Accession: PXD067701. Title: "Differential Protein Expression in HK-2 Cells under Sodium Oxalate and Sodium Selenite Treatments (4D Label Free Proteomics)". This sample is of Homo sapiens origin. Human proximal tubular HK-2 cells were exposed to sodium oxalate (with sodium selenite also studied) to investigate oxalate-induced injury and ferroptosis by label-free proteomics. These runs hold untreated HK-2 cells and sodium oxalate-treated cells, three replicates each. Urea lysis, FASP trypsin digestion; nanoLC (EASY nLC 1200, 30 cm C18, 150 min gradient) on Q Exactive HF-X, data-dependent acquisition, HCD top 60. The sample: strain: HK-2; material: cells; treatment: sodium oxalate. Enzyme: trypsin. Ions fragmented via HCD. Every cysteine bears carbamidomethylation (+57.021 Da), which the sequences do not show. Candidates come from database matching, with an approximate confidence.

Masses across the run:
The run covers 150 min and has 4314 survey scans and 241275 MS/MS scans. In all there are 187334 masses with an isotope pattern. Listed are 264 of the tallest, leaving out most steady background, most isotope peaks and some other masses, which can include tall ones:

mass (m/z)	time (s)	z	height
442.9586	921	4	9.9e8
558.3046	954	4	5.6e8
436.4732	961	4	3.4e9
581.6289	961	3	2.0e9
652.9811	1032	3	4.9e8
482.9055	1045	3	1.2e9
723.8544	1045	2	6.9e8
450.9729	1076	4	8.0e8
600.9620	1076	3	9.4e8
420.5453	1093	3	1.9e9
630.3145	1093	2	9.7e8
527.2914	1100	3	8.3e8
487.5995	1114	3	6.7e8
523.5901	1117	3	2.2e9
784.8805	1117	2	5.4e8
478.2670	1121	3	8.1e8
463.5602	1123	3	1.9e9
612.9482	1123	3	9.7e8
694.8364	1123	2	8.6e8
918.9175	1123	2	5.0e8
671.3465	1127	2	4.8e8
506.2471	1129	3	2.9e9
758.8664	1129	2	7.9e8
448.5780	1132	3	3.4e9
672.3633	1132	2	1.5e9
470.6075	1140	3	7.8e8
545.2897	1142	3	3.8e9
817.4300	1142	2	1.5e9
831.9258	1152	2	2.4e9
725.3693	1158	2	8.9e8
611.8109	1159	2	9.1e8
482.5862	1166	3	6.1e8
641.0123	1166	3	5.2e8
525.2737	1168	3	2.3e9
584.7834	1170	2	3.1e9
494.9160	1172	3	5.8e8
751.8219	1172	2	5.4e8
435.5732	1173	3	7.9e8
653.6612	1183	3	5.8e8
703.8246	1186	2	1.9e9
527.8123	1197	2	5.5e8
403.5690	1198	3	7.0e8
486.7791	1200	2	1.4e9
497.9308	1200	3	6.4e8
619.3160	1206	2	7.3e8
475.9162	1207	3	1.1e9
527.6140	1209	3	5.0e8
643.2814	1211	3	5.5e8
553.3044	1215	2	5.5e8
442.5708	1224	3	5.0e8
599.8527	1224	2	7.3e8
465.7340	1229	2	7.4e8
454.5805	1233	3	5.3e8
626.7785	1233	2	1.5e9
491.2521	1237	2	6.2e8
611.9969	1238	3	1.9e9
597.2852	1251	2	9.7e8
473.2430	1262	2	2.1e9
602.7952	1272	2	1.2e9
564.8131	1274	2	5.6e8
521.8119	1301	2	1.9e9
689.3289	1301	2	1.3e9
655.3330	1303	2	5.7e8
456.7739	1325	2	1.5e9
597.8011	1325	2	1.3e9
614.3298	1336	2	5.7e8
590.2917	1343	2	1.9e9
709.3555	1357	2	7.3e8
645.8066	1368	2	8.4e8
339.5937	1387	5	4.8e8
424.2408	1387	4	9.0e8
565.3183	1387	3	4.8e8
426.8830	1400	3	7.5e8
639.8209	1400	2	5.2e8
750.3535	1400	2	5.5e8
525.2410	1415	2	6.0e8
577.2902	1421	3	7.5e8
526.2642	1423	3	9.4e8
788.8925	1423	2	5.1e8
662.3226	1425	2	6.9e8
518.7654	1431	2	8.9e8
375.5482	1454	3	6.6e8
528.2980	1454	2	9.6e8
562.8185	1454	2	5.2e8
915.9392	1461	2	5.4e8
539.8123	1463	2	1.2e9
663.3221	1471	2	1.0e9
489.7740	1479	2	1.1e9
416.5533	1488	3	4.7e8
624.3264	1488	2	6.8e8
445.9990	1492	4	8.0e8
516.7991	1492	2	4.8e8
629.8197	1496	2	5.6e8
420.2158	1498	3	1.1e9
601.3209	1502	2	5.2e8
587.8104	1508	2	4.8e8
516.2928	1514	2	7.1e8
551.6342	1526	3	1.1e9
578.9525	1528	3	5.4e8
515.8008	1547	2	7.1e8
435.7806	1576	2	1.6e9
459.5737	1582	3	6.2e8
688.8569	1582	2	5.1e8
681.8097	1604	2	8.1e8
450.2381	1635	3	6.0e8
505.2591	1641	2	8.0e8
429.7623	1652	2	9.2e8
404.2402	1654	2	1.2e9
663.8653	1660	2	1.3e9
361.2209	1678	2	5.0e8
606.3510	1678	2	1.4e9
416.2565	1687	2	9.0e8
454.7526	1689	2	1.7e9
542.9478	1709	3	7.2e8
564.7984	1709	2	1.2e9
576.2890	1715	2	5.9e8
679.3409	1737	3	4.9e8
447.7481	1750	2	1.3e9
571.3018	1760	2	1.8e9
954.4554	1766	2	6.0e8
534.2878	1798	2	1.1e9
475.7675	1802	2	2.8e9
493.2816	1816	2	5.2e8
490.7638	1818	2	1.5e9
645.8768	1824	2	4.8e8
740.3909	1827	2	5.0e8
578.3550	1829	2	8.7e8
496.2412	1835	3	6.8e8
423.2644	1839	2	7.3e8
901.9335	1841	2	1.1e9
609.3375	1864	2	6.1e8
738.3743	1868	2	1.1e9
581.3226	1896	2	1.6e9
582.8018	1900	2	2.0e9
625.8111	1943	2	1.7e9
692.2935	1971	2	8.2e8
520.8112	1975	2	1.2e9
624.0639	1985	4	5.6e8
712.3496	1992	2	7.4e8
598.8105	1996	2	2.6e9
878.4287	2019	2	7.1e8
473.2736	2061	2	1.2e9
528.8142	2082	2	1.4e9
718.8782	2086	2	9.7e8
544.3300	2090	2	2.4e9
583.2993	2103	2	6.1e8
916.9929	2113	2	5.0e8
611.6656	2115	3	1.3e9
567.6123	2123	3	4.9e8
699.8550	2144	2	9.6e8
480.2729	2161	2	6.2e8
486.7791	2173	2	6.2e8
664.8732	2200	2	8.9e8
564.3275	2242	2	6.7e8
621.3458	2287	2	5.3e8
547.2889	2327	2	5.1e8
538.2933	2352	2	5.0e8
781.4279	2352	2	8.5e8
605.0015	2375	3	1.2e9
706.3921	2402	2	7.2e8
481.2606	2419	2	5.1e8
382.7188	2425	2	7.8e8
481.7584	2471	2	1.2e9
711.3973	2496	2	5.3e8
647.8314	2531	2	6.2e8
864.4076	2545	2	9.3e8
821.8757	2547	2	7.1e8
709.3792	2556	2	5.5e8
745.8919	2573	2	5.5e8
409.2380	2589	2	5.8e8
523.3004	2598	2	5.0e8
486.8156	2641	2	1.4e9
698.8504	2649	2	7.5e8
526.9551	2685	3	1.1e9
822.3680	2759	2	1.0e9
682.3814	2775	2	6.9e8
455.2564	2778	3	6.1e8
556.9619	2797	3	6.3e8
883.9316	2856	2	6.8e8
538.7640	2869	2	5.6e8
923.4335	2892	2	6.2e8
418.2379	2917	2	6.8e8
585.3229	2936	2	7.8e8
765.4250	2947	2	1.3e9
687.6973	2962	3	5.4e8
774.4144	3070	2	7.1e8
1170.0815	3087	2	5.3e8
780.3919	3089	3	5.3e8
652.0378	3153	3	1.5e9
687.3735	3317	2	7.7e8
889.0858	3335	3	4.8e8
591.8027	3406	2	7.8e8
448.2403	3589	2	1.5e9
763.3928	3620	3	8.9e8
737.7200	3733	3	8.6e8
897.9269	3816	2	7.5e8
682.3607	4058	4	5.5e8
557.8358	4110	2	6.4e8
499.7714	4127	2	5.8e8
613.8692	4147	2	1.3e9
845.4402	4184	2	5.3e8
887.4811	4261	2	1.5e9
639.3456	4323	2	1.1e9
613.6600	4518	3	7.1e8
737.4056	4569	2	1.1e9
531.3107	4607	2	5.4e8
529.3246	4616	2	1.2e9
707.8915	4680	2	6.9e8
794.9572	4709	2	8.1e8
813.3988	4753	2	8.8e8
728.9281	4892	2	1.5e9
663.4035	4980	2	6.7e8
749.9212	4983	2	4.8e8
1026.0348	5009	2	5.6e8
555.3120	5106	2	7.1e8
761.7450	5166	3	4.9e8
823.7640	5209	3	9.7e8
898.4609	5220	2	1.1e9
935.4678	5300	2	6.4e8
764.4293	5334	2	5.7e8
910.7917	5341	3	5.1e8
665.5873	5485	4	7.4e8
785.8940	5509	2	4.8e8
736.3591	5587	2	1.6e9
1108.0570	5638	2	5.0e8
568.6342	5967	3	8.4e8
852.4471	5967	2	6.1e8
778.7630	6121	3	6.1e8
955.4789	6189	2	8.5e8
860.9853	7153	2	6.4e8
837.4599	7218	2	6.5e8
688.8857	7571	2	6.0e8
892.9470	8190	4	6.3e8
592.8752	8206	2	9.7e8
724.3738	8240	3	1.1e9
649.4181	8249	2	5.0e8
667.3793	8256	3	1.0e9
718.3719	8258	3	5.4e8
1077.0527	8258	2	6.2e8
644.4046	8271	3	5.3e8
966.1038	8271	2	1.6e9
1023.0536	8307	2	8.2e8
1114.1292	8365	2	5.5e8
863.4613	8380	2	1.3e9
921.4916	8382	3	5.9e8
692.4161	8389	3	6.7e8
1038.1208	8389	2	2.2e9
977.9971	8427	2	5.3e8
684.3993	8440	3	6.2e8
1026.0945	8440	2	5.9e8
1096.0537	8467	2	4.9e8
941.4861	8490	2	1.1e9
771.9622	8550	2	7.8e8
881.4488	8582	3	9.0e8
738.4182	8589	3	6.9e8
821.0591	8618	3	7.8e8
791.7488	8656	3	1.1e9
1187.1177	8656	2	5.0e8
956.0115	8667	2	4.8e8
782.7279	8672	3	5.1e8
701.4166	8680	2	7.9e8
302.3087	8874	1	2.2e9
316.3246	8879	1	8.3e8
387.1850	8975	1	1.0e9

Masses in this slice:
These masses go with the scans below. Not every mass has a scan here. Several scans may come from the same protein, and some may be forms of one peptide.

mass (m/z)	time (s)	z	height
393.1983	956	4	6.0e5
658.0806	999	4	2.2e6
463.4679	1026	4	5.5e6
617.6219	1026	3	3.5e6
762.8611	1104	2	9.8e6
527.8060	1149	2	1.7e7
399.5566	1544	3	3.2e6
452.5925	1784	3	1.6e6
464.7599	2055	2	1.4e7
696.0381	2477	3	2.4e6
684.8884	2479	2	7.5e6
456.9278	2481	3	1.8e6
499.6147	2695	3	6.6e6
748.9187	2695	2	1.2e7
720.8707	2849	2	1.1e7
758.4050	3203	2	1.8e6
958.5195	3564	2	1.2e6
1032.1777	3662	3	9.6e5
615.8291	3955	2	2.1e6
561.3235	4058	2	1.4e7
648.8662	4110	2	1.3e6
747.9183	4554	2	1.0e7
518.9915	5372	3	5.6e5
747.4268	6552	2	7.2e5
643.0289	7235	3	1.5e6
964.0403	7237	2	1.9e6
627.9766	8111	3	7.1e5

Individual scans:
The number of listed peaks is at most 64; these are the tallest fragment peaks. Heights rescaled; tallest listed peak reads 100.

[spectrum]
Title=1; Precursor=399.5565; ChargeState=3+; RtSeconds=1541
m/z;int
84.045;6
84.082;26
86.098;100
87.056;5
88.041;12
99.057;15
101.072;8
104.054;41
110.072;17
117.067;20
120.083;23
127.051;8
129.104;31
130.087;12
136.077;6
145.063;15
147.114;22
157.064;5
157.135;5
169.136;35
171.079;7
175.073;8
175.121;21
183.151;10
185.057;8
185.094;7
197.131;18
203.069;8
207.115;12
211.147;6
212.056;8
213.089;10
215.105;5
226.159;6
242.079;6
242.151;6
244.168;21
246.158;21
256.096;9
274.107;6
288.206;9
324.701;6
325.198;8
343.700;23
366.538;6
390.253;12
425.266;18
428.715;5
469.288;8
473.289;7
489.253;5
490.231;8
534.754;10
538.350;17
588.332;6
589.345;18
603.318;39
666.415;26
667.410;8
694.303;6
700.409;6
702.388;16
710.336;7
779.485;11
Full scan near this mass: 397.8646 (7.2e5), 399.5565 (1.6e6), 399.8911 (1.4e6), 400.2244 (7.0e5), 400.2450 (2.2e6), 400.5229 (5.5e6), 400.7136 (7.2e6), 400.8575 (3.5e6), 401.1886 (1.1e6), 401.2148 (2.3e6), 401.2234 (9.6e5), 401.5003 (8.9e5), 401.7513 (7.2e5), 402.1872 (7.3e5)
Top candidate: GSDSALQIHLR
ID confidence: very strong, 99%
Protein: Sal-like protein 1 (SALL1, Q9NSC2) (or a close relative)
Ion assignments: imm Q-NH3 at 84.045 | imm L/I at 86.098 | imm D at 88.041 | imm Q at 101.072 | imm H at 110.072 | a(2) at 117.067 | b(2)-H2O at 127.051 | b(2) at 145.063 | y(1) at 175.121 | b(3)-H2O at 242.079 | internal DSA-H2O at 256.096 | internal DSA at 274.107 | y(2) at 288.206 | y(5)-NH3^2+ at 325.198 | y(6)^2+ at 390.253 | y(3) at 425.266 | y(8)^2+ at 469.288 | y(4) at 538.350 | y(5) at 666.415

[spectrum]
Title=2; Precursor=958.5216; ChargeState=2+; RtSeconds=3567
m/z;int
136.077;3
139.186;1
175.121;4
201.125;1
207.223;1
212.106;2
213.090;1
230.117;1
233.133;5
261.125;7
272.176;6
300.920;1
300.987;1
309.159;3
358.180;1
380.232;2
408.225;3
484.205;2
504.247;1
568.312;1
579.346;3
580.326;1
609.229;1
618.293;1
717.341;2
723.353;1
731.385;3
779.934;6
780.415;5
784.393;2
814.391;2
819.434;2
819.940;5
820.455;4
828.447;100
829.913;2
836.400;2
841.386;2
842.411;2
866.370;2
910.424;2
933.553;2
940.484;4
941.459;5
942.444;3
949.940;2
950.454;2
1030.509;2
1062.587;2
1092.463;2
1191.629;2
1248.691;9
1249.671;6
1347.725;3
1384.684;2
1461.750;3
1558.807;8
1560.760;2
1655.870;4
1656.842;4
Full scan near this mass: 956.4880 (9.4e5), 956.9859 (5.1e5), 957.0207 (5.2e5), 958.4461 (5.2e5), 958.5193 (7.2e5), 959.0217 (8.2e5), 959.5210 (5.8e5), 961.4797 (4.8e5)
Top candidate: PYPPNVGEEIQIGHIPR
ID confidence: very strong, 99%
Protein: Fibronectin (FN1, P02751)
Ion assignments: imm Y at 136.077 | y(1) at 175.121 | a(2) at 233.133 | b(2) at 261.125 | y(2) at 272.176 | b(3) at 358.180 | internal PPNV at 408.225 | y(5) at 579.346 | y(13)^2+ at 731.385 | y(14)^2+ at 779.934 | y(15)-H2O^2+ at 819.434 | y(15)-NH3^2+ at 819.940 | y(15)^2+ at 828.447 | b(8)-H2O at 836.400 | y(8) at 933.553 | y(9) at 1062.587 | y(10) at 1191.629 | y(11) at 1248.691 | y(12) at 1347.725 | y(14) at 1558.807 | y(15) at 1655.870

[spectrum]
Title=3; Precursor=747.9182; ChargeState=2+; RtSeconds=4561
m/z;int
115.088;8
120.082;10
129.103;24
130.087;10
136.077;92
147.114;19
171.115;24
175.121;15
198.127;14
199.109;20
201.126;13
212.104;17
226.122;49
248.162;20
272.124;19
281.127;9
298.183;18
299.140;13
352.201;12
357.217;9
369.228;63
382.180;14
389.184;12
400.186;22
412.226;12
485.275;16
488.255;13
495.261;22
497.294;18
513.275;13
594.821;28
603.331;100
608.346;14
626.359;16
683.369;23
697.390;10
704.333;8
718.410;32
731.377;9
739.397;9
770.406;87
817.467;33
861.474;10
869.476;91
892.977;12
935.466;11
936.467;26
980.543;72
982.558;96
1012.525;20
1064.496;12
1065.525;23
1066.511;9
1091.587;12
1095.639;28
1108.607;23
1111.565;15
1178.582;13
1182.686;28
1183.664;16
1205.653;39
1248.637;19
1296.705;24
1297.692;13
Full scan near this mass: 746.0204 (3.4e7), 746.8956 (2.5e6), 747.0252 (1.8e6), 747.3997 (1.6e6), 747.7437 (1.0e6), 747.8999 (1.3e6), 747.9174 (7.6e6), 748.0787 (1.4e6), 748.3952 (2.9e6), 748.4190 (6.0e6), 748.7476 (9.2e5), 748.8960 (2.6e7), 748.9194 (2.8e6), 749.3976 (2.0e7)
Top candidate: TPNSLLVSWQPPR
ID confidence: very strong, 99%
Protein: Fibronectin (FN1, P02751)
Ion assignments: a(2) at 171.115 | y(1) at 175.121 | internal QP-CO at 198.127 | b(2) at 199.109 | internal SL at 201.126 | internal PN at 212.104 | internal QP at 226.122 | internal PNS-H2O at 281.127 | internal PNS at 299.140 | y(3)-NH3 at 352.201 | y(3) at 369.228 | b(4)-H2O at 382.180 | b(4) at 400.186 | internal PNSL at 412.226 | a(5) at 485.275 | b(5)-H2O at 495.261 | y(4) at 497.294 | b(5) at 513.275 | b(6)-H2O at 608.346 | b(6) at 626.359 | y(5) at 683.369 | y(12)^2+ at 697.390 | parent-NH3^2+ at 739.397 | y(6) at 770.406 | y(7) at 869.476 | b(9)-H2O at 980.543 | y(8) at 982.558 | y(9) at 1095.639 | b(10)-H2O at 1108.607 | y(10) at 1182.686 | b(11)-H2O at 1205.653 | y(11) at 1296.705

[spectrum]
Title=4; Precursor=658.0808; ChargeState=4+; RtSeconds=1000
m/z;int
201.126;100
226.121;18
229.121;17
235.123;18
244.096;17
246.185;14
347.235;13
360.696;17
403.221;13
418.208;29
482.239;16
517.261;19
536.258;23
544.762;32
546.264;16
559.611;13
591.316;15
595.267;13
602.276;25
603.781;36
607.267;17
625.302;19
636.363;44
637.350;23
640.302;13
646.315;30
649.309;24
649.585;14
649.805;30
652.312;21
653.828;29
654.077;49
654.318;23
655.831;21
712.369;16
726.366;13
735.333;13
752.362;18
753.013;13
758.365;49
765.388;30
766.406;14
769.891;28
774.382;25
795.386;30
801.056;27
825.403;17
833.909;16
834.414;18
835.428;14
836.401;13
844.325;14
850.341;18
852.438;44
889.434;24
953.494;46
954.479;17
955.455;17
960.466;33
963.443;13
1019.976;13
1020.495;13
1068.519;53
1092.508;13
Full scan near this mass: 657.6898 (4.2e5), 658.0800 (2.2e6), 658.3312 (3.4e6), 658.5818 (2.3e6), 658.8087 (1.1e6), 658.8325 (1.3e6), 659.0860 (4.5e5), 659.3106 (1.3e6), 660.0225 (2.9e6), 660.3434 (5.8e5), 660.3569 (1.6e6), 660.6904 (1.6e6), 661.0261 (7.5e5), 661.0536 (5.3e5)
Top candidate: DLKPHEDQQDINKDTSESTTTVK
ID confidence: very strong, 99%
Protein: a variant or close relative of Erbin (ERBIN, Q96RT1)
Ion assignments: a(2) at 201.126 | b(2) at 229.121 | internal PH at 235.123 | internal DQ at 244.096 | y(2) at 246.185 | y(3) at 347.235 | b(6)^2+ at 360.696 | internal TTTV at 403.221 | b(7)^2+ at 418.208 | b(8)^2+ at 482.239 | b(9)^2+ at 546.264 | b(14)^3+ at 559.611 | b(5) at 591.316 | b(10)-NH3^2+ at 595.267 | b(10)^2+ at 603.781 | y(6) at 636.363 | parent-NH3^4+ at 653.828 | parent-NH3^4+ 13C at 654.077 | y(12)^2+ at 655.831 | y(13)^2+ at 712.369 | y(20)^3+ at 758.365 | y(7) at 765.388 | y(14)^2+ at 769.891 | b(21)^3+ at 795.386 | y(21)^3+ at 801.056 | y(15)-NH3^2+ at 825.403 | y(15)^2+ at 833.909 | y(8)-H2O at 834.414 | y(8)-NH3 at 835.428 | y(8) at 852.438 | b(15)^2+ at 889.434 | y(9) at 953.494 | y(17)^2+ at 955.455 | b(8) at 963.443 | y(18)^2+ at 1019.976 | y(10) at 1068.519

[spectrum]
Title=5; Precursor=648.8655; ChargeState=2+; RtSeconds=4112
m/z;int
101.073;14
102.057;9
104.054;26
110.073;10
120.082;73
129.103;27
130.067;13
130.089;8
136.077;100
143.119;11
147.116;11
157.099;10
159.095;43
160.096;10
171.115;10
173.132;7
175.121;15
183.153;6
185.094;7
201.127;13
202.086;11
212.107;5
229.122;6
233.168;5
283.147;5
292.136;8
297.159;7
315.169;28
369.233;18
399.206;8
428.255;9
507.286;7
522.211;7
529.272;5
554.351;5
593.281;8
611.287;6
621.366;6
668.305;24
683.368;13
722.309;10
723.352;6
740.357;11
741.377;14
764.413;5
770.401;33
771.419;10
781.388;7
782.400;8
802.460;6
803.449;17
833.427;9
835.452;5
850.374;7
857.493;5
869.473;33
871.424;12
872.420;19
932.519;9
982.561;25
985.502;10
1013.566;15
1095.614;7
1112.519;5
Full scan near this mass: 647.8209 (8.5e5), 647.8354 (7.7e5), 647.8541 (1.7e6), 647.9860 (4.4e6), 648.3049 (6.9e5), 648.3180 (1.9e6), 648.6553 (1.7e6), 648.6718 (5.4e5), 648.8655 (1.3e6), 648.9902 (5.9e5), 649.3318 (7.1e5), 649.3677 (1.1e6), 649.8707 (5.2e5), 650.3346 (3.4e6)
Against scan 3, the neutral mass is about 198.11 Da lighter. Shared peaks include scan 3's y(1), y(3), y(5), y(6), y(7) and y(8). Shifted by that mass: scan 3's b(4) to 202.086 (b(2) here), b(5) to 315.169 (b(3) here), b(6) to 428.255 (b(4) here).
Top candidate: NSLLVSWQPPR
ID confidence: very strong, 99%
Protein: Fibronectin (FN1, P02751)
Ion assignments: imm Q at 101.073 | imm W at 159.095 | imm W 13C at 160.096 | y(1) at 175.121 | b(2) at 202.086 | b(3)-H2O at 297.159 | b(3) at 315.169 | y(3) at 369.233 | b(4) at 428.255 | y(5) at 683.368 | y(6) at 770.401 | y(7) at 869.473 | y(8) at 982.561

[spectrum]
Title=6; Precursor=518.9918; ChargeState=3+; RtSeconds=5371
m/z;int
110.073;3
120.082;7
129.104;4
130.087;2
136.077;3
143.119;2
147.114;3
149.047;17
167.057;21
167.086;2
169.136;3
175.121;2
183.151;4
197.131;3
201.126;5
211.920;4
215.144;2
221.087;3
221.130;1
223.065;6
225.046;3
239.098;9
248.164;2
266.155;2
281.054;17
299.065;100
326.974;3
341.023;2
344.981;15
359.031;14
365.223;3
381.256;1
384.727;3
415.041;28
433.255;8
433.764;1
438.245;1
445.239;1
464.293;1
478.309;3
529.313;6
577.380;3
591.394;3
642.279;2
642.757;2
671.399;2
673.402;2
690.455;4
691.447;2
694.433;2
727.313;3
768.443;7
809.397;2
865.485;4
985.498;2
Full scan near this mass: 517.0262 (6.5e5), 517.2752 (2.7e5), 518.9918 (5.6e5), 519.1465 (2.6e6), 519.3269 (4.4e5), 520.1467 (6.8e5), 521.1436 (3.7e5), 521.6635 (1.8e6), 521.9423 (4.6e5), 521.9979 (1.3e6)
Top candidate: VPPAVIIPPAAPLSGR
ID confidence: strong, 90%
Protein: Serine/threonine-protein kinase WNK1 (WNK1, Q9H4A3)
Ion assignments: a(2) at 169.136 | y(1) at 175.121 | b(2) at 197.131 | b(4) at 365.223 | y(8)^2+ at 384.727 | y(9)^2+ at 433.255 | b(5) at 464.293 | y(5) at 529.313 | b(6) at 577.380 | y(14)-NH3^2+ at 671.399 | b(7) at 690.455 | y(8) at 768.443 | y(9) at 865.485

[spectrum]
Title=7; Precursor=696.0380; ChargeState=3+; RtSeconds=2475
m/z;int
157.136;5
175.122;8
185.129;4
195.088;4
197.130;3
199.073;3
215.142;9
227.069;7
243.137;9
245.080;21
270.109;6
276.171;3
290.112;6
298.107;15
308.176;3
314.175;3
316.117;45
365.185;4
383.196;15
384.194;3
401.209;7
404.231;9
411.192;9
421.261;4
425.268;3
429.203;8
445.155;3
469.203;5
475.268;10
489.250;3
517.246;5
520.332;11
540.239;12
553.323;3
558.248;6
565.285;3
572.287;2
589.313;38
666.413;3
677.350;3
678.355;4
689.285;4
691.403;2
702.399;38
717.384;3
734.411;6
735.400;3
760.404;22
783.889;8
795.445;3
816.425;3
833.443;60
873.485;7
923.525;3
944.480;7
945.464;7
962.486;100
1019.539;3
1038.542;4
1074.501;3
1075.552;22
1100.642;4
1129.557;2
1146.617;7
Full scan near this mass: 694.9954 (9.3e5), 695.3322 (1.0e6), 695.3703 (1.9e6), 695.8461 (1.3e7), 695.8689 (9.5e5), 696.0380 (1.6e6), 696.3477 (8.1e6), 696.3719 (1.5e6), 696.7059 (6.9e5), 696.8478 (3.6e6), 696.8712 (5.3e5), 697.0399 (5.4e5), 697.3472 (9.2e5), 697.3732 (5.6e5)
Top candidate: HGLLVPN[+0.9840]NTTDQELQHIR
ID confidence: weak, 45%
Competing matches: HGLLVPNN[+0.9840]TTDQELQHIR (weak, 45%); none of these (very weak, 10%)
Protein: Eukaryotic translation initiation factor 6 (EIF6, P56537)
Ion assignments for the leading candidate: y(1) at 175.122 | b(2) at 195.088 | b(3) at 308.176 | b(4) at 421.261 | y(3) at 425.268 | b(5) at 520.332 | y(4) at 553.323 | y(5) at 666.413 | y(13)^2+ at 783.889 | y(6) at 795.445 | y(7) at 923.525 | y(8) at 1038.542

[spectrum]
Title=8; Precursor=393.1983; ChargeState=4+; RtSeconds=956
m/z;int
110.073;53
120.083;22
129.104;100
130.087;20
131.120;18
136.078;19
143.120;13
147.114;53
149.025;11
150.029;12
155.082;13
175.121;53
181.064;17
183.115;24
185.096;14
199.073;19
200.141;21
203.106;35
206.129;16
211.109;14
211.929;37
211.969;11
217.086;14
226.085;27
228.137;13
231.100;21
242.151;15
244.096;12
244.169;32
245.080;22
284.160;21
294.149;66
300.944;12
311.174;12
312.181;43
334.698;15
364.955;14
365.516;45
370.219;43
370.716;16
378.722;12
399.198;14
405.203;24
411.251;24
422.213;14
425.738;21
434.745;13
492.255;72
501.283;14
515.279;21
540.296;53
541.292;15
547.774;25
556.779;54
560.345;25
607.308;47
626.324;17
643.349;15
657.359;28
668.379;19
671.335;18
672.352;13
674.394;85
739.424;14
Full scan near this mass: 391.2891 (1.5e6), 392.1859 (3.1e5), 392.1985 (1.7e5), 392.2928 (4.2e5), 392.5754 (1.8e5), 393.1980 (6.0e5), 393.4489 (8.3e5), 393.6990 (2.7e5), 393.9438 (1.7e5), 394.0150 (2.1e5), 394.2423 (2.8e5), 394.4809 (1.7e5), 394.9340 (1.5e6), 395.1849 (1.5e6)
Top candidate: ENITEDEAKEVHR
ID confidence: very strong, 99%
Protein: BRO1 domain-containing protein BROX (BROX, Q5VW32)
Ion assignments: imm H at 110.073 | y(1) at 175.121 | y(3)^2+ at 206.129 | b(2)-H2O at 226.085 | b(2) at 244.096 | y(2) at 312.181 | y(5)^2+ at 334.698 | y(6)^2+ at 370.219 | y(10)^3+ at 405.203 | y(3) at 411.251 | y(7)-H2O^2+ at 425.738 | y(7)^2+ at 434.745 | y(8)^2+ at 492.255 | y(4) at 540.296 | y(9)-H2O^2+ at 547.774 | y(9)^2+ at 556.779 | y(10)^2+ at 607.308 | y(6) at 739.424

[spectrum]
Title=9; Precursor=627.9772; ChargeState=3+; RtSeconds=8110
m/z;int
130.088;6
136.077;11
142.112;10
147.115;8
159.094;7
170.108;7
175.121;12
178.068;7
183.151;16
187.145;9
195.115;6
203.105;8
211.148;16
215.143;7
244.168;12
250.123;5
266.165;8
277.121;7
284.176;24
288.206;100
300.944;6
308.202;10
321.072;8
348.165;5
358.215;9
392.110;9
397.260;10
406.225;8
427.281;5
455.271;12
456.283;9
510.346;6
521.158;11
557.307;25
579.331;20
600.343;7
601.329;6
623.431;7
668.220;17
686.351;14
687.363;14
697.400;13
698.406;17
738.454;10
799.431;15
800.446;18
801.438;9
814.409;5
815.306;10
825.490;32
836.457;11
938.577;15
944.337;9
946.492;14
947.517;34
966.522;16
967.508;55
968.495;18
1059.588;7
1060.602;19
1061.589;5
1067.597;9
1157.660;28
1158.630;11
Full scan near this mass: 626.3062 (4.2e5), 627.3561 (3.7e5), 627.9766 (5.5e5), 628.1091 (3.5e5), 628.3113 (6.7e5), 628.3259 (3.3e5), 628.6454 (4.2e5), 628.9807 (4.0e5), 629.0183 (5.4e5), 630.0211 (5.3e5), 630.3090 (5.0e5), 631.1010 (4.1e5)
Top candidate: CCAEFFELSDLLLHK
ID confidence: very strong, 99%
Protein: Sal-like protein 1 (SALL1, Q9NSC2)
Ion assignments: y(1)-NH3 at 130.088 | y(1) at 147.115 | y(2)-H2O at 266.165 | y(2) at 284.176 | b(2) at 321.072 | b(3) at 392.110 | y(3) at 397.260 | y(4) at 510.346 | b(4) at 521.158 | y(5) at 623.431 | b(5) at 668.220 | y(6) at 738.454 | y(7) at 825.490 | y(8) at 938.577 | b(7) at 944.337

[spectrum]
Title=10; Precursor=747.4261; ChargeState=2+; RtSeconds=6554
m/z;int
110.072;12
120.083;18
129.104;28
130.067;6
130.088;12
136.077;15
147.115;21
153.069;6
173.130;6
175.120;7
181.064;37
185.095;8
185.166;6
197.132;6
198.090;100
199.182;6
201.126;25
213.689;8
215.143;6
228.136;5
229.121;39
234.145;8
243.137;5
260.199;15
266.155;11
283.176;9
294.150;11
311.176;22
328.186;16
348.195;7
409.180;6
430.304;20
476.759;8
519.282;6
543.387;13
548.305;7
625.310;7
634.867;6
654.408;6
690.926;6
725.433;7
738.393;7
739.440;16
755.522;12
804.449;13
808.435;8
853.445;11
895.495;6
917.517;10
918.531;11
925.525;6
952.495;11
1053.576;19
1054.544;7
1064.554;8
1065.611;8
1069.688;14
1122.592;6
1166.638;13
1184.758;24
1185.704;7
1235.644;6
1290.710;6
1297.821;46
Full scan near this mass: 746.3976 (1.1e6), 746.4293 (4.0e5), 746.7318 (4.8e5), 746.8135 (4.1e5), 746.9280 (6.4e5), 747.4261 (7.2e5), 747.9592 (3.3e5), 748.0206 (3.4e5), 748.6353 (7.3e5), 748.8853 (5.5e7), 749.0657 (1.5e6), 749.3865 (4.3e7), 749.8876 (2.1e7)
Top candidate: DIVLGTSFLSINSK
ID confidence: very strong, 99%
Protein: Erbin (ERBIN, Q96RT1)
Ion assignments: imm F at 120.083 | y(1)-H2O at 129.104 | y(1)-NH3 at 130.088 | y(1) at 147.115 | a(2) at 201.126 | b(2) at 229.121 | y(2) at 234.145 | b(3) at 328.186 | y(3) at 348.195 | y(5) at 548.305 | y(8) at 895.495 | y(10) at 1053.576 | y(11) at 1166.638

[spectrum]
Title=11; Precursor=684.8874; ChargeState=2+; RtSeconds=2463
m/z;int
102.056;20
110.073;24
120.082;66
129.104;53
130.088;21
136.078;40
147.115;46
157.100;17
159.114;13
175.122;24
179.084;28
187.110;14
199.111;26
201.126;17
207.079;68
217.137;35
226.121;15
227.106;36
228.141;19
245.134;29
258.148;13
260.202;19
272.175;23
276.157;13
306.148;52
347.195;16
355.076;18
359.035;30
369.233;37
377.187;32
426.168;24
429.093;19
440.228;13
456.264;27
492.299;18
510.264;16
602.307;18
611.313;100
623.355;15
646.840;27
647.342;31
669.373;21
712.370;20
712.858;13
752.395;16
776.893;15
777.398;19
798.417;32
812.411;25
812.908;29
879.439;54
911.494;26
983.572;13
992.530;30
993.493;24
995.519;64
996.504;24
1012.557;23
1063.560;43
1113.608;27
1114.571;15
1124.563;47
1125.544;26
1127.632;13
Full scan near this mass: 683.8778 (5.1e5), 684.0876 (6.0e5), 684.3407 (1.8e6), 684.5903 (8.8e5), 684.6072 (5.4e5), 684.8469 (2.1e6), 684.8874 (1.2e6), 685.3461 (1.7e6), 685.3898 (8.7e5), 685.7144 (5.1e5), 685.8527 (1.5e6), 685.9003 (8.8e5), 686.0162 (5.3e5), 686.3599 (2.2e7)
Top candidate: GVVTTLENVSPPR
ID confidence: very strong, 99%
Protein: Fibronectin (FN1, P02751)
Ion assignments: imm E at 102.056 | a(2) at 129.104 | b(2) at 157.100 | y(1) at 175.122 | y(2) at 272.175 | y(3) at 369.233 | y(4) at 456.264 | y(6) at 669.373 | y(7) at 798.417 | y(8) at 911.494 | y(9)-NH3 at 995.519 | y(9) at 1012.557 | y(10) at 1113.608

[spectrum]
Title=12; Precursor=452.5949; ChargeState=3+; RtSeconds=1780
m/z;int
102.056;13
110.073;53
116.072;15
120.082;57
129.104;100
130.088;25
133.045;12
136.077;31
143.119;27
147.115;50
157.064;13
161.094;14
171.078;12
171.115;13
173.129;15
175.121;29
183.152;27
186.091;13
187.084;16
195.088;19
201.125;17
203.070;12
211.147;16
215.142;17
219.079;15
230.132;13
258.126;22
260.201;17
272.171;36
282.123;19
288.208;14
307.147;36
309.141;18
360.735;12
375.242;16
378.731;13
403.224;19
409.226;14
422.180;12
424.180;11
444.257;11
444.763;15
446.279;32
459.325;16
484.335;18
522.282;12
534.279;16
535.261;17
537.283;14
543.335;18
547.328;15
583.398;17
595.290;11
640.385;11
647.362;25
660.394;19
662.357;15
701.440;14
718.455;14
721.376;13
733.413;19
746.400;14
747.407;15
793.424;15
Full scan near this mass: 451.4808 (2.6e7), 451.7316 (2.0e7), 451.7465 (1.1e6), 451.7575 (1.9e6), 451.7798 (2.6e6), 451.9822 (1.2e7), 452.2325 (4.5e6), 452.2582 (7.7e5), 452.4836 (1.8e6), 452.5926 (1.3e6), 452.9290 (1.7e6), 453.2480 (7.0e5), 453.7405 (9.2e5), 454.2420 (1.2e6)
Top candidate: LTHGIFSGPAISR
ID confidence: strong, 95%
Protein: Ribose-phosphate pyrophosphokinase 1 (PRPS1, P60891) (or a close relative)
Ion assignments: imm H at 110.073 | imm F at 120.082 | y(1) at 175.121 | b(2) at 215.142 | y(5)^2+ at 272.171 | y(3) at 375.242 | b(4) at 409.226 | y(4) at 446.279 | y(5) at 543.335

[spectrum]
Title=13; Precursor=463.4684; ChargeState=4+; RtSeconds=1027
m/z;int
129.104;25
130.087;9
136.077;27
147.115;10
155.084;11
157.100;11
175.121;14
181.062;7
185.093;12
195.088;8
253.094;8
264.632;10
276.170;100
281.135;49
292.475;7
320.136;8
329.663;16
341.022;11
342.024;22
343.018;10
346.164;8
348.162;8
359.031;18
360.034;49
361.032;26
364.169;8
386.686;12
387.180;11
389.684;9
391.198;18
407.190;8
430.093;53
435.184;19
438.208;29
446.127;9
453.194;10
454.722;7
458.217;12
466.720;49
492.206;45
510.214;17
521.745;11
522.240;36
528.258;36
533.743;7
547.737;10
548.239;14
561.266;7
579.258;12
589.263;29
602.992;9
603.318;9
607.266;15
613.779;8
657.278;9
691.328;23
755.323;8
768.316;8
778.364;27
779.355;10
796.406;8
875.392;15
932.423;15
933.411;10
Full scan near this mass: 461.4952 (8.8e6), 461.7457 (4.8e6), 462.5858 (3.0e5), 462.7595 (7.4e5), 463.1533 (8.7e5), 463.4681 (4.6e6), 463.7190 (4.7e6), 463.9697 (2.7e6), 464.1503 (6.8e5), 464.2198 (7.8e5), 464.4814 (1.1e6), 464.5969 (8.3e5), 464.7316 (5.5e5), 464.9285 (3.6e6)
Top candidate: EWHGPPSQGPSYHDTR
ID confidence: very strong, 99%
Protein: SAFB-like transcription modulator (SLTM, Q9NWH9)
Ion assignments: imm Y at 136.077 | internal GP at 155.084 | internal PS-CO at 157.100 | y(1) at 175.121 | internal PS at 185.093 | internal HG at 195.088 | internal HD at 253.094 | y(4)^2+ at 264.632 | y(2) at 276.170 | y(7)^3+ at 292.475 | y(5)^2+ at 346.164 | internal PSY at 348.162 | b(7)-H2O^2+ at 387.180 | y(6)^2+ at 389.684 | y(3) at 391.198 | b(3)-H2O at 435.184 | y(7)^2+ at 438.208 | b(3) at 453.194 | y(8)^2+ at 466.720 | b(4)-H2O at 492.206 | b(4) at 510.214 | y(9)-H2O^2+ at 521.745 | y(9)-NH3^2+ at 522.240 | y(4) at 528.258 | b(5)-H2O at 589.263 | b(5) at 607.266 | y(11)-H2O^2+ at 613.779 | y(5) at 691.328 | y(6) at 778.364 | y(8) at 932.423

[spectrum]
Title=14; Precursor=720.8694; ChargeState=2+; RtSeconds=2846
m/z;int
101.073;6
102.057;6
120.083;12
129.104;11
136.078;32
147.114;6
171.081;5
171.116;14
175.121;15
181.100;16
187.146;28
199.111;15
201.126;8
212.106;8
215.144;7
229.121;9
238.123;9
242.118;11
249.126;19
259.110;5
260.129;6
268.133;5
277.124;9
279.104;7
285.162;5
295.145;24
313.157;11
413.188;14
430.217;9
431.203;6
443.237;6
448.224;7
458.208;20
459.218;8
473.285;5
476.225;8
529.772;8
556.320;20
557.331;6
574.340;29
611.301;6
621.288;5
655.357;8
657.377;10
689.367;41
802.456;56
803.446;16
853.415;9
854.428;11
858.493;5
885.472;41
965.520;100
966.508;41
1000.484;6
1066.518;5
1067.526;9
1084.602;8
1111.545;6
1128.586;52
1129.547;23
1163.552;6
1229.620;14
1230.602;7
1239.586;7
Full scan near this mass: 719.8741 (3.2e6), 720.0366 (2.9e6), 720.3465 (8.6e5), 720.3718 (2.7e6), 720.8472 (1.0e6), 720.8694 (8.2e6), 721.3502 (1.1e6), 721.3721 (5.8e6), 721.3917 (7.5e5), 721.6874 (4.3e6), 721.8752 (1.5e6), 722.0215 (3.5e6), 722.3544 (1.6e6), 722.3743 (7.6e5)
Top candidate: GGPTYYIDTNALR
ID confidence: very strong, 99%
Protein: Actin-like protein 6A (ACTL6A, O96019)
Ion assignments: imm Y at 136.078 | internal PT-CO at 171.116 | y(1) at 175.121 | internal PT-H2O at 181.100 | internal PT at 199.111 | internal ID-CO at 201.126 | b(3) at 212.106 | internal ID at 229.121 | a(4) at 285.162 | b(4)-H2O at 295.145 | b(4) at 313.157 | a(5) at 448.224 | b(5)-H2O at 458.208 | y(4) at 473.285 | b(5) at 476.225 | y(5) at 574.340 | y(6) at 689.367 | y(7) at 802.456 | y(8) at 965.520 | y(9)-NH3 at 1111.545 | y(9) at 1128.586 | y(10) at 1229.620

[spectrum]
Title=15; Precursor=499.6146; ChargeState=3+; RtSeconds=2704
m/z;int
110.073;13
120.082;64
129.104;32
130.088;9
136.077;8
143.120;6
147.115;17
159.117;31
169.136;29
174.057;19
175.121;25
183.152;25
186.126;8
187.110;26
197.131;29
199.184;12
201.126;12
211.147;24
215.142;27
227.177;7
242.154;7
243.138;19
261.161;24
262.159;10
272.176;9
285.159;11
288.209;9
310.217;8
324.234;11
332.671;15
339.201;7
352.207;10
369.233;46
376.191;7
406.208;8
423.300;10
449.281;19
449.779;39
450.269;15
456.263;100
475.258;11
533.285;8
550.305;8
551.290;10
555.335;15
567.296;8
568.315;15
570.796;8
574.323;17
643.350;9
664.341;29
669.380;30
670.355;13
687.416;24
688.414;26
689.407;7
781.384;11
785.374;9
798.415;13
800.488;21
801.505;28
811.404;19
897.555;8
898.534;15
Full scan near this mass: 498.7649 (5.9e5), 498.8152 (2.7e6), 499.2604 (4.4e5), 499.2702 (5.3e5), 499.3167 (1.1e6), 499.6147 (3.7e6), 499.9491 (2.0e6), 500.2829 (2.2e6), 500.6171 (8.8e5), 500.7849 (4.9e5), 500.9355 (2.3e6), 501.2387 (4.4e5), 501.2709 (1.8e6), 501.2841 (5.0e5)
Compared with scan 11, this peptide measures about 128.06 Da heavier. The peaks in common include scan 11's y(1), y(2), y(3), y(4), y(6) and y(7). Moved by the same mass: scan 11's b(2) to 285.159 (b(3) here).
Top candidate: QGVVTTLENVSPPR
ID confidence: very strong, 99%
Protein: Fibronectin (FN1, P02751)
Ion assignments: y(1) at 175.121 | y(2) at 272.176 | b(3) at 285.159 | y(3)-NH3 at 352.207 | y(3) at 369.233 | y(4) at 456.263 | y(5) at 555.335 | b(6)-H2O at 568.315 | y(6) at 669.380 | y(7)-NH3 at 781.384 | y(7) at 798.415

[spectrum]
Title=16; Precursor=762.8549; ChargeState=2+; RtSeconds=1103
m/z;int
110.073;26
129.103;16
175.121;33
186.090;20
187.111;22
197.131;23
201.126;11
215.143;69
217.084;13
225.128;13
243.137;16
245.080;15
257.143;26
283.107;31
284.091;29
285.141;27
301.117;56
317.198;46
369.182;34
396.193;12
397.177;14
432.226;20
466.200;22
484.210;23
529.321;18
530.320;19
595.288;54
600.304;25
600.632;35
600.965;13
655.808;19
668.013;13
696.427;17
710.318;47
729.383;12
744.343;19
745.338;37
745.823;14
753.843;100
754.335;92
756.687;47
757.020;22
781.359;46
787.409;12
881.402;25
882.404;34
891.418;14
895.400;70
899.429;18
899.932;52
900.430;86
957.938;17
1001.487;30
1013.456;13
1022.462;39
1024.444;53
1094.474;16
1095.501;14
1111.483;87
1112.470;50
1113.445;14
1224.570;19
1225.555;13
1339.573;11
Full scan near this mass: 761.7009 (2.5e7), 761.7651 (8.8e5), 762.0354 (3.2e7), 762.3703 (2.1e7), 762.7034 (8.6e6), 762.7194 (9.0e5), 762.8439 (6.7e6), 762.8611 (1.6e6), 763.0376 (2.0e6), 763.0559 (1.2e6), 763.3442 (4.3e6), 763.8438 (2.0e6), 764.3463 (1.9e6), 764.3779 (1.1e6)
Top candidate: QGIDM[+15.9949]KQEM[+15.9949]EQR
ID confidence: moderate, 65%
Competing matches: QGDIM[+15.9949]KQEM[+15.9949]EQR (very weak, 25%)
Protein: Kinesin-like protein KIF1A (KIF1A, Q12756), if the peptide is right
Ion assignments for the leading candidate: y(1) at 175.121 | b(2) at 186.090 | b(4)-H2O at 396.193 | b(4)-NH3 at 397.177 | y(3) at 432.226 | parent-H2O^2+ at 753.843 | parent-NH3^2+ at 754.335 | y(8)-NH3 at 1094.474

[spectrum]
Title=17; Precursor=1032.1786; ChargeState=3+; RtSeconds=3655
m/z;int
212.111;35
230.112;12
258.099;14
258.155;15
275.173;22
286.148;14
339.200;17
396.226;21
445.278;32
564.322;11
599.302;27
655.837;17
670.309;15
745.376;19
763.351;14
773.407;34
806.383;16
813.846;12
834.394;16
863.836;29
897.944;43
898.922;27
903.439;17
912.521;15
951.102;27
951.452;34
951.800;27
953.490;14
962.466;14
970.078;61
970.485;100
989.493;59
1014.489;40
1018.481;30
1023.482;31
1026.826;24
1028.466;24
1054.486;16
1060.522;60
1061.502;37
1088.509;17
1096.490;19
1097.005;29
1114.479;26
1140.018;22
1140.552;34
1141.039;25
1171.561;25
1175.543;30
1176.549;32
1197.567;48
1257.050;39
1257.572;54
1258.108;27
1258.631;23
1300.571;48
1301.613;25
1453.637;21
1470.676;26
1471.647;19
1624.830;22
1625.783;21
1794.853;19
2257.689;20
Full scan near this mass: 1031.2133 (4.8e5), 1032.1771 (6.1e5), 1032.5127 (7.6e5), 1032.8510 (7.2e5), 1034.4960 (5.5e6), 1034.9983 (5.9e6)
Top candidate: SVGPLQYASHMEPQVCLHASEAQEGLQK
ID confidence: very strong, 99%
Protein: Vacuolar ATPase assembly protein VMA22 (VMA22, Q96NT0)
Ion assignments: y(2) at 275.173 | internal PLQ at 339.200 | y(4) at 445.278 | b(6)-H2O at 564.322 | y(11)^2+ at 599.302 | y(12)^2+ at 655.837 | b(7) at 745.376 | b(14)^2+ at 763.351 | y(7) at 773.407 | y(16)^2+ at 897.944 | b(9) at 903.439 | y(17)^2+ at 962.466 | y(9) at 989.493 | b(10)-NH3 at 1023.482 | y(10) at 1060.522 | b(20)-NH3^2+ at 1088.509 | y(19)^2+ at 1096.490 | b(20)^2+ at 1097.005 | y(20)^2+ at 1140.018 | b(11) at 1171.561 | y(21)^2+ at 1175.543 | y(11) at 1197.567 | y(22)^2+ at 1257.050 | b(12) at 1300.571 | y(13)-NH3 at 1453.637 | y(13) at 1470.676 | y(16) at 1794.853

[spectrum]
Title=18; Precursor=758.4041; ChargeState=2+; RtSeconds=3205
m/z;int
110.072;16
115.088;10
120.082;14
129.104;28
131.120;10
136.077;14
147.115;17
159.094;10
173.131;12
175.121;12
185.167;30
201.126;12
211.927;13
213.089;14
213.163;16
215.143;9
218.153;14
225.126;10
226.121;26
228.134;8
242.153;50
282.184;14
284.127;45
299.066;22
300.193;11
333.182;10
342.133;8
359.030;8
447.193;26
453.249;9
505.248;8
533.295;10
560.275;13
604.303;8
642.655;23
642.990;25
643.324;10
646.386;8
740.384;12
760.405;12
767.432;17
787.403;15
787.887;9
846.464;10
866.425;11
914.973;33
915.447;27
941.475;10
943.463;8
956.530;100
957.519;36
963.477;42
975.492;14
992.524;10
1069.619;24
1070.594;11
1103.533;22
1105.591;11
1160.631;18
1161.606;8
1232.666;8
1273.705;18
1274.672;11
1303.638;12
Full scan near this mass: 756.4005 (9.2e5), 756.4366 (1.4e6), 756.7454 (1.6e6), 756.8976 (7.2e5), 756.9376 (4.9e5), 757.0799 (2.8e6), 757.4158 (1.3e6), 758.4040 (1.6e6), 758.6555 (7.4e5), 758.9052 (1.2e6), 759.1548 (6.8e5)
Top candidate: DPAYLPTQQDVLR
ID confidence: moderate, 70%
Competing matches: none of these (very weak, 30%)
Protein: Guanine nucleotide-binding protein G(q) subunit alpha (GNAQ, P50148), if the peptide is right
Ion assignments: imm Y at 136.077 | y(1) at 175.121 | b(2) at 213.089 | b(3) at 284.127 | b(4) at 447.193 | b(5) at 560.275 | y(8) at 956.530 | y(9) at 1069.619 | y(10) at 1232.666

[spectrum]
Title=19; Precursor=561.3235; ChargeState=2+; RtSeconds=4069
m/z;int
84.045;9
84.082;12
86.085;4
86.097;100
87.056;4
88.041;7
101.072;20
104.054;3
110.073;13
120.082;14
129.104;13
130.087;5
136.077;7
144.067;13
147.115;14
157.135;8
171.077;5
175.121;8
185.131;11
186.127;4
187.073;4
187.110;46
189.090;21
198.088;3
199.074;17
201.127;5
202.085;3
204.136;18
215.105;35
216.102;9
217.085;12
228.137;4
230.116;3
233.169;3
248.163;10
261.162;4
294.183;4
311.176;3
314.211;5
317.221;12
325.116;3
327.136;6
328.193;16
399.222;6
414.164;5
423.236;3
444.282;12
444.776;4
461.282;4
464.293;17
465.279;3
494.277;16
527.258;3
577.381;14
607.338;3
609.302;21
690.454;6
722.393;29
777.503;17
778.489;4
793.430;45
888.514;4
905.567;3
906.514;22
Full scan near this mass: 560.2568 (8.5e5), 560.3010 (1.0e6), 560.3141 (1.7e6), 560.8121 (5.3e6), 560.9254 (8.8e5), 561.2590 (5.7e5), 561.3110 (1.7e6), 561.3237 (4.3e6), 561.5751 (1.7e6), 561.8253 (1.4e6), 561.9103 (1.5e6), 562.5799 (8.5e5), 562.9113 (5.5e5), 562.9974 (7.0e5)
Top candidate: TNLESLFLGK
ID confidence: strong, 95%
Protein: Protein phosphatase 1 regulatory subunit 7 (PPP1R7, Q15435)
Ion assignments: imm E-H2O at 84.045 | imm K-NH3 at 84.082 | imm L/I at 86.097 | imm N at 87.056 | imm F at 120.082 | y(1)-H2O at 129.104 | y(1)-NH3 at 130.087 | y(1) at 147.115 | y(2)-H2O at 186.127 | y(2)-NH3 at 187.110 | internal ES-CO at 189.090 | b(2)-H2O at 198.088 | b(2)-NH3 at 199.074 | internal SL at 201.127 | y(2) at 204.136 | b(2) at 216.102 | internal ES at 217.085 | internal NL at 228.137 | internal LF-CO at 233.169 | internal LF at 261.162 | b(3)-H2O at 311.176 | y(3) at 317.221 | y(8)-H2O^2+ at 444.776 | internal SLFL at 461.282 | y(4) at 464.293 | b(5)-H2O at 527.258 | y(5) at 577.381 | y(8)-H2O at 888.514 | y(8) at 906.514

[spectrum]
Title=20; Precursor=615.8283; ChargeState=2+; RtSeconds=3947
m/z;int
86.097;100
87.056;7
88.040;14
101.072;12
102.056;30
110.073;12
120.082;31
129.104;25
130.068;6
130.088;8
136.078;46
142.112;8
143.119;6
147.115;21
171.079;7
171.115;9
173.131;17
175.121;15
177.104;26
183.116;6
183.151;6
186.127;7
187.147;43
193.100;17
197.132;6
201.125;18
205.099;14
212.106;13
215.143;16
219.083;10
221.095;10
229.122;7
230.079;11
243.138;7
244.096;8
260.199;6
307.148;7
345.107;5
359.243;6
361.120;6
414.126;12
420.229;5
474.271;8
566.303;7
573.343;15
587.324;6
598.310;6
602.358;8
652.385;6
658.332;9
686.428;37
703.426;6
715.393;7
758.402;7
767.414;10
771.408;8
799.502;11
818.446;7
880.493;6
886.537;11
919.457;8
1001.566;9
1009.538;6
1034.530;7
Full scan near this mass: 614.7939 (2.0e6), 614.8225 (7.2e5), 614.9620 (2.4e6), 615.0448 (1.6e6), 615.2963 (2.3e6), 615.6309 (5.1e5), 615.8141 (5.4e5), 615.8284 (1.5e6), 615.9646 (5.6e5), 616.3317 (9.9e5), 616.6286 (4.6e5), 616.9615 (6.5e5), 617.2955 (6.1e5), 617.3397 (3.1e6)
Top candidate: DNDSILVDAIR
ID confidence: very strong, 99%
Protein: CCR4-NOT transcription complex subunit 3 (CNOT3, O75175)
Ion assignments: imm L/I at 86.097 | imm N at 87.056 | a(1) at 88.040 | y(1) at 175.121 | b(2) at 230.079 | b(3) at 345.107 | y(3) at 359.243 | b(4)-H2O at 414.126 | y(4) at 474.271 | y(5) at 573.343 | y(6) at 686.428 | y(7) at 799.502 | y(8) at 886.537 | y(9) at 1001.566

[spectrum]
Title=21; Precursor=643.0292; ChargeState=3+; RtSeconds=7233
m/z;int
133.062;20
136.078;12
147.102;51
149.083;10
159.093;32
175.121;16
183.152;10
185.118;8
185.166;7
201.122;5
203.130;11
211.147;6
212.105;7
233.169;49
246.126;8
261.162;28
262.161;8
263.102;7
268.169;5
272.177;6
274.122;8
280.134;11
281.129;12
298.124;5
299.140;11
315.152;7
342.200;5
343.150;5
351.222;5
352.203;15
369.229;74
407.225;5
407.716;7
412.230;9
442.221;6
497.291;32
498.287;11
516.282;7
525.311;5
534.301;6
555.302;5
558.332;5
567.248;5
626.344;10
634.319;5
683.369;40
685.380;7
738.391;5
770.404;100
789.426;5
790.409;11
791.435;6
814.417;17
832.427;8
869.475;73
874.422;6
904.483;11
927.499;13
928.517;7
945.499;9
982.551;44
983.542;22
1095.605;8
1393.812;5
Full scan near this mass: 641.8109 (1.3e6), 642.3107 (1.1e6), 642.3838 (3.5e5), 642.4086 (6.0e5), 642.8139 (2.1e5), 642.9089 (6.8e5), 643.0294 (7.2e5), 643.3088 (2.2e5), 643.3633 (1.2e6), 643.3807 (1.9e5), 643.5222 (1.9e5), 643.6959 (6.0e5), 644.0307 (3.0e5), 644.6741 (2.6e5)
Compared with scan 3, the neutral mass is about 432.24 Da heavier. Shared peaks include scan 3's y(1), y(3), y(4), y(5), y(6), y(7) and y(8). Moved by the same mass: scan 3's b(4) to 832.427 (b(8) here).
Top candidate: FLATTPNSLLVSWQPPR
ID confidence: very strong, 99%
Protein: Fibronectin (FN1, P02751)
Ion assignments: imm W at 159.093 | y(1) at 175.121 | y(3)^2+ at 185.118 | internal PN at 212.105 | a(2) at 233.169 | internal SW-CO at 246.126 | b(2) at 261.162 | y(2) at 272.177 | internal SW at 274.122 | internal PNS-H2O at 281.129 | internal PNS at 299.140 | internal WQ at 315.152 | y(3)-NH3 at 352.203 | y(3) at 369.229 | y(4) at 497.291 | b(5)-H2O at 516.282 | internal PNSLL at 525.311 | b(5) at 534.301 | y(5) at 683.369 | y(6) at 770.404 | y(14)-H2O^2+ at 789.426 | b(8)-H2O at 814.417 | b(8) at 832.427 | y(7) at 869.475 | b(9)-H2O at 927.499 | y(8) at 982.551

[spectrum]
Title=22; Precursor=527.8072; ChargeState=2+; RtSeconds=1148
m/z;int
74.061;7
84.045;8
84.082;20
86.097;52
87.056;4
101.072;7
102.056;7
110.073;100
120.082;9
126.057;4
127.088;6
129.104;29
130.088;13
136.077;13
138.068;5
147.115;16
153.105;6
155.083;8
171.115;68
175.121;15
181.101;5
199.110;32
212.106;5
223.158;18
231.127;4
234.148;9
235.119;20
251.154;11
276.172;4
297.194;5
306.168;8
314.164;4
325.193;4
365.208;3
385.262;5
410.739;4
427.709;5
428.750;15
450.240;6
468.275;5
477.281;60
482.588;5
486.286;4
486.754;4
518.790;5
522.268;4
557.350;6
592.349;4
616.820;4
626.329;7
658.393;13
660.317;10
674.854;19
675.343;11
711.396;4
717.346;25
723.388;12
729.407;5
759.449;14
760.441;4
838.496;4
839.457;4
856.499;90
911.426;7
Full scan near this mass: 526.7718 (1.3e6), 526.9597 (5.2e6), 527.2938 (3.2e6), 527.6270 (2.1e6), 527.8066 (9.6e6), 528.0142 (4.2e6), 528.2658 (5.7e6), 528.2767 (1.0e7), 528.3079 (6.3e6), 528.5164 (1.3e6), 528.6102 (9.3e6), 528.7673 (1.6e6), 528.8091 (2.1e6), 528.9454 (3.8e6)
Top candidate: TPPTTATPIR
ID confidence: very strong, 99%
Protein: Fibronectin (FN1, P02751)
Ion assignments: a(1) at 74.061 | imm L/I at 86.097 | a(2) at 171.115 | y(1) at 175.121 | b(2)-H2O at 181.101 | b(2) at 199.110 | y(3) at 385.262 | y(8)^2+ at 428.750 | y(9)-H2O^2+ at 468.275 | y(9)^2+ at 477.281 | parent-H2O^2+ at 518.790 | y(5) at 557.350 | y(6) at 658.393 | y(7) at 759.449 | y(8)-H2O at 838.496 | y(8)-NH3 at 839.457 | y(8) at 856.499

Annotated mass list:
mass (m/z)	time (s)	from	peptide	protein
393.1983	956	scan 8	ENITEDEAKEVHR	BROX
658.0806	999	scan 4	DLKPHEDQQDINKDTSESTTTVK	a variant or close relative of ERBIN
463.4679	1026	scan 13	EWHGPPSQGPSYHDTR	SLTM
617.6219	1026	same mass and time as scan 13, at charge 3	EWHGPPSQGPSYHDTR	SLTM
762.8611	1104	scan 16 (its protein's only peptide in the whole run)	QGIDM[+15.9949]KQEM[+15.9949]EQR (uncertain)	KIF1A, if the peptide is right (rests on one peptide)
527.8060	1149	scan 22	TPPTTATPIR	FN1
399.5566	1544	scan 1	GSDSALQIHLR	SALL1 (or a close relative)
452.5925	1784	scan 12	LTHGIFSGPAISR	PRPS1 (or a close relative)
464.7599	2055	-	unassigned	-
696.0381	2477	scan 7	HGLLVPN[+0.9840]NTTDQELQHIR (site uncertain)	EIF6
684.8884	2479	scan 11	GVVTTLENVSPPR	FN1
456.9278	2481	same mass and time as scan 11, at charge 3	GVVTTLENVSPPR	FN1
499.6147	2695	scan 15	QGVVTTLENVSPPR	FN1
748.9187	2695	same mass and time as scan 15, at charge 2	QGVVTTLENVSPPR	FN1
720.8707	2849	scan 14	GGPTYYIDTNALR	ACTL6A
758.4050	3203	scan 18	DPAYLPTQQDVLR (uncertain)	GNAQ, if the peptide is right
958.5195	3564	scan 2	PYPPNVGEEIQIGHIPR	FN1
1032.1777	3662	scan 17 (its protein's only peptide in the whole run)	SVGPLQYASHMEPQVCLHASEAQEGLQK	VMA22 (rests on one peptide)
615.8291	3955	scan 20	DNDSILVDAIR	CNOT3
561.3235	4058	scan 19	TNLESLFLGK	PPP1R7
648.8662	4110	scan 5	NSLLVSWQPPR	FN1
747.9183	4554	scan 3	TPNSLLVSWQPPR	FN1
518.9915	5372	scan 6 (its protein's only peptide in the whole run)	VPPAVIIPPAAPLSGR	WNK1 (rests on one peptide)
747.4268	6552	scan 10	DIVLGTSFLSINSK	ERBIN
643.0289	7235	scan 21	FLATTPNSLLVSWQPPR	FN1
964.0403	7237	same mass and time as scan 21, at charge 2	FLATTPNSLLVSWQPPR	FN1
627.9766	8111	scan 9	CCAEFFELSDLLLHK	SALL1

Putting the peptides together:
- Scans 1 and 9: 2 peptides of Sal-like protein 1 (SALL1, Q9NSC2). These scans cover residues 48-62 and 459-469 of its 1324 residues. 1 of the peptides could also come from a close relative.
- Scans 2, 3, 5, 11, 15, 21 and 22: 7 peptides of Fibronectin (FN1, P02751). These scans cover residues 1896-1909, 2002-2018, 2152-2161 and 2166-2182 of its 2477 residues.
- Scans 4 and 10: 2 peptides of Erbin (ERBIN, Q96RT1) or of its close relatives.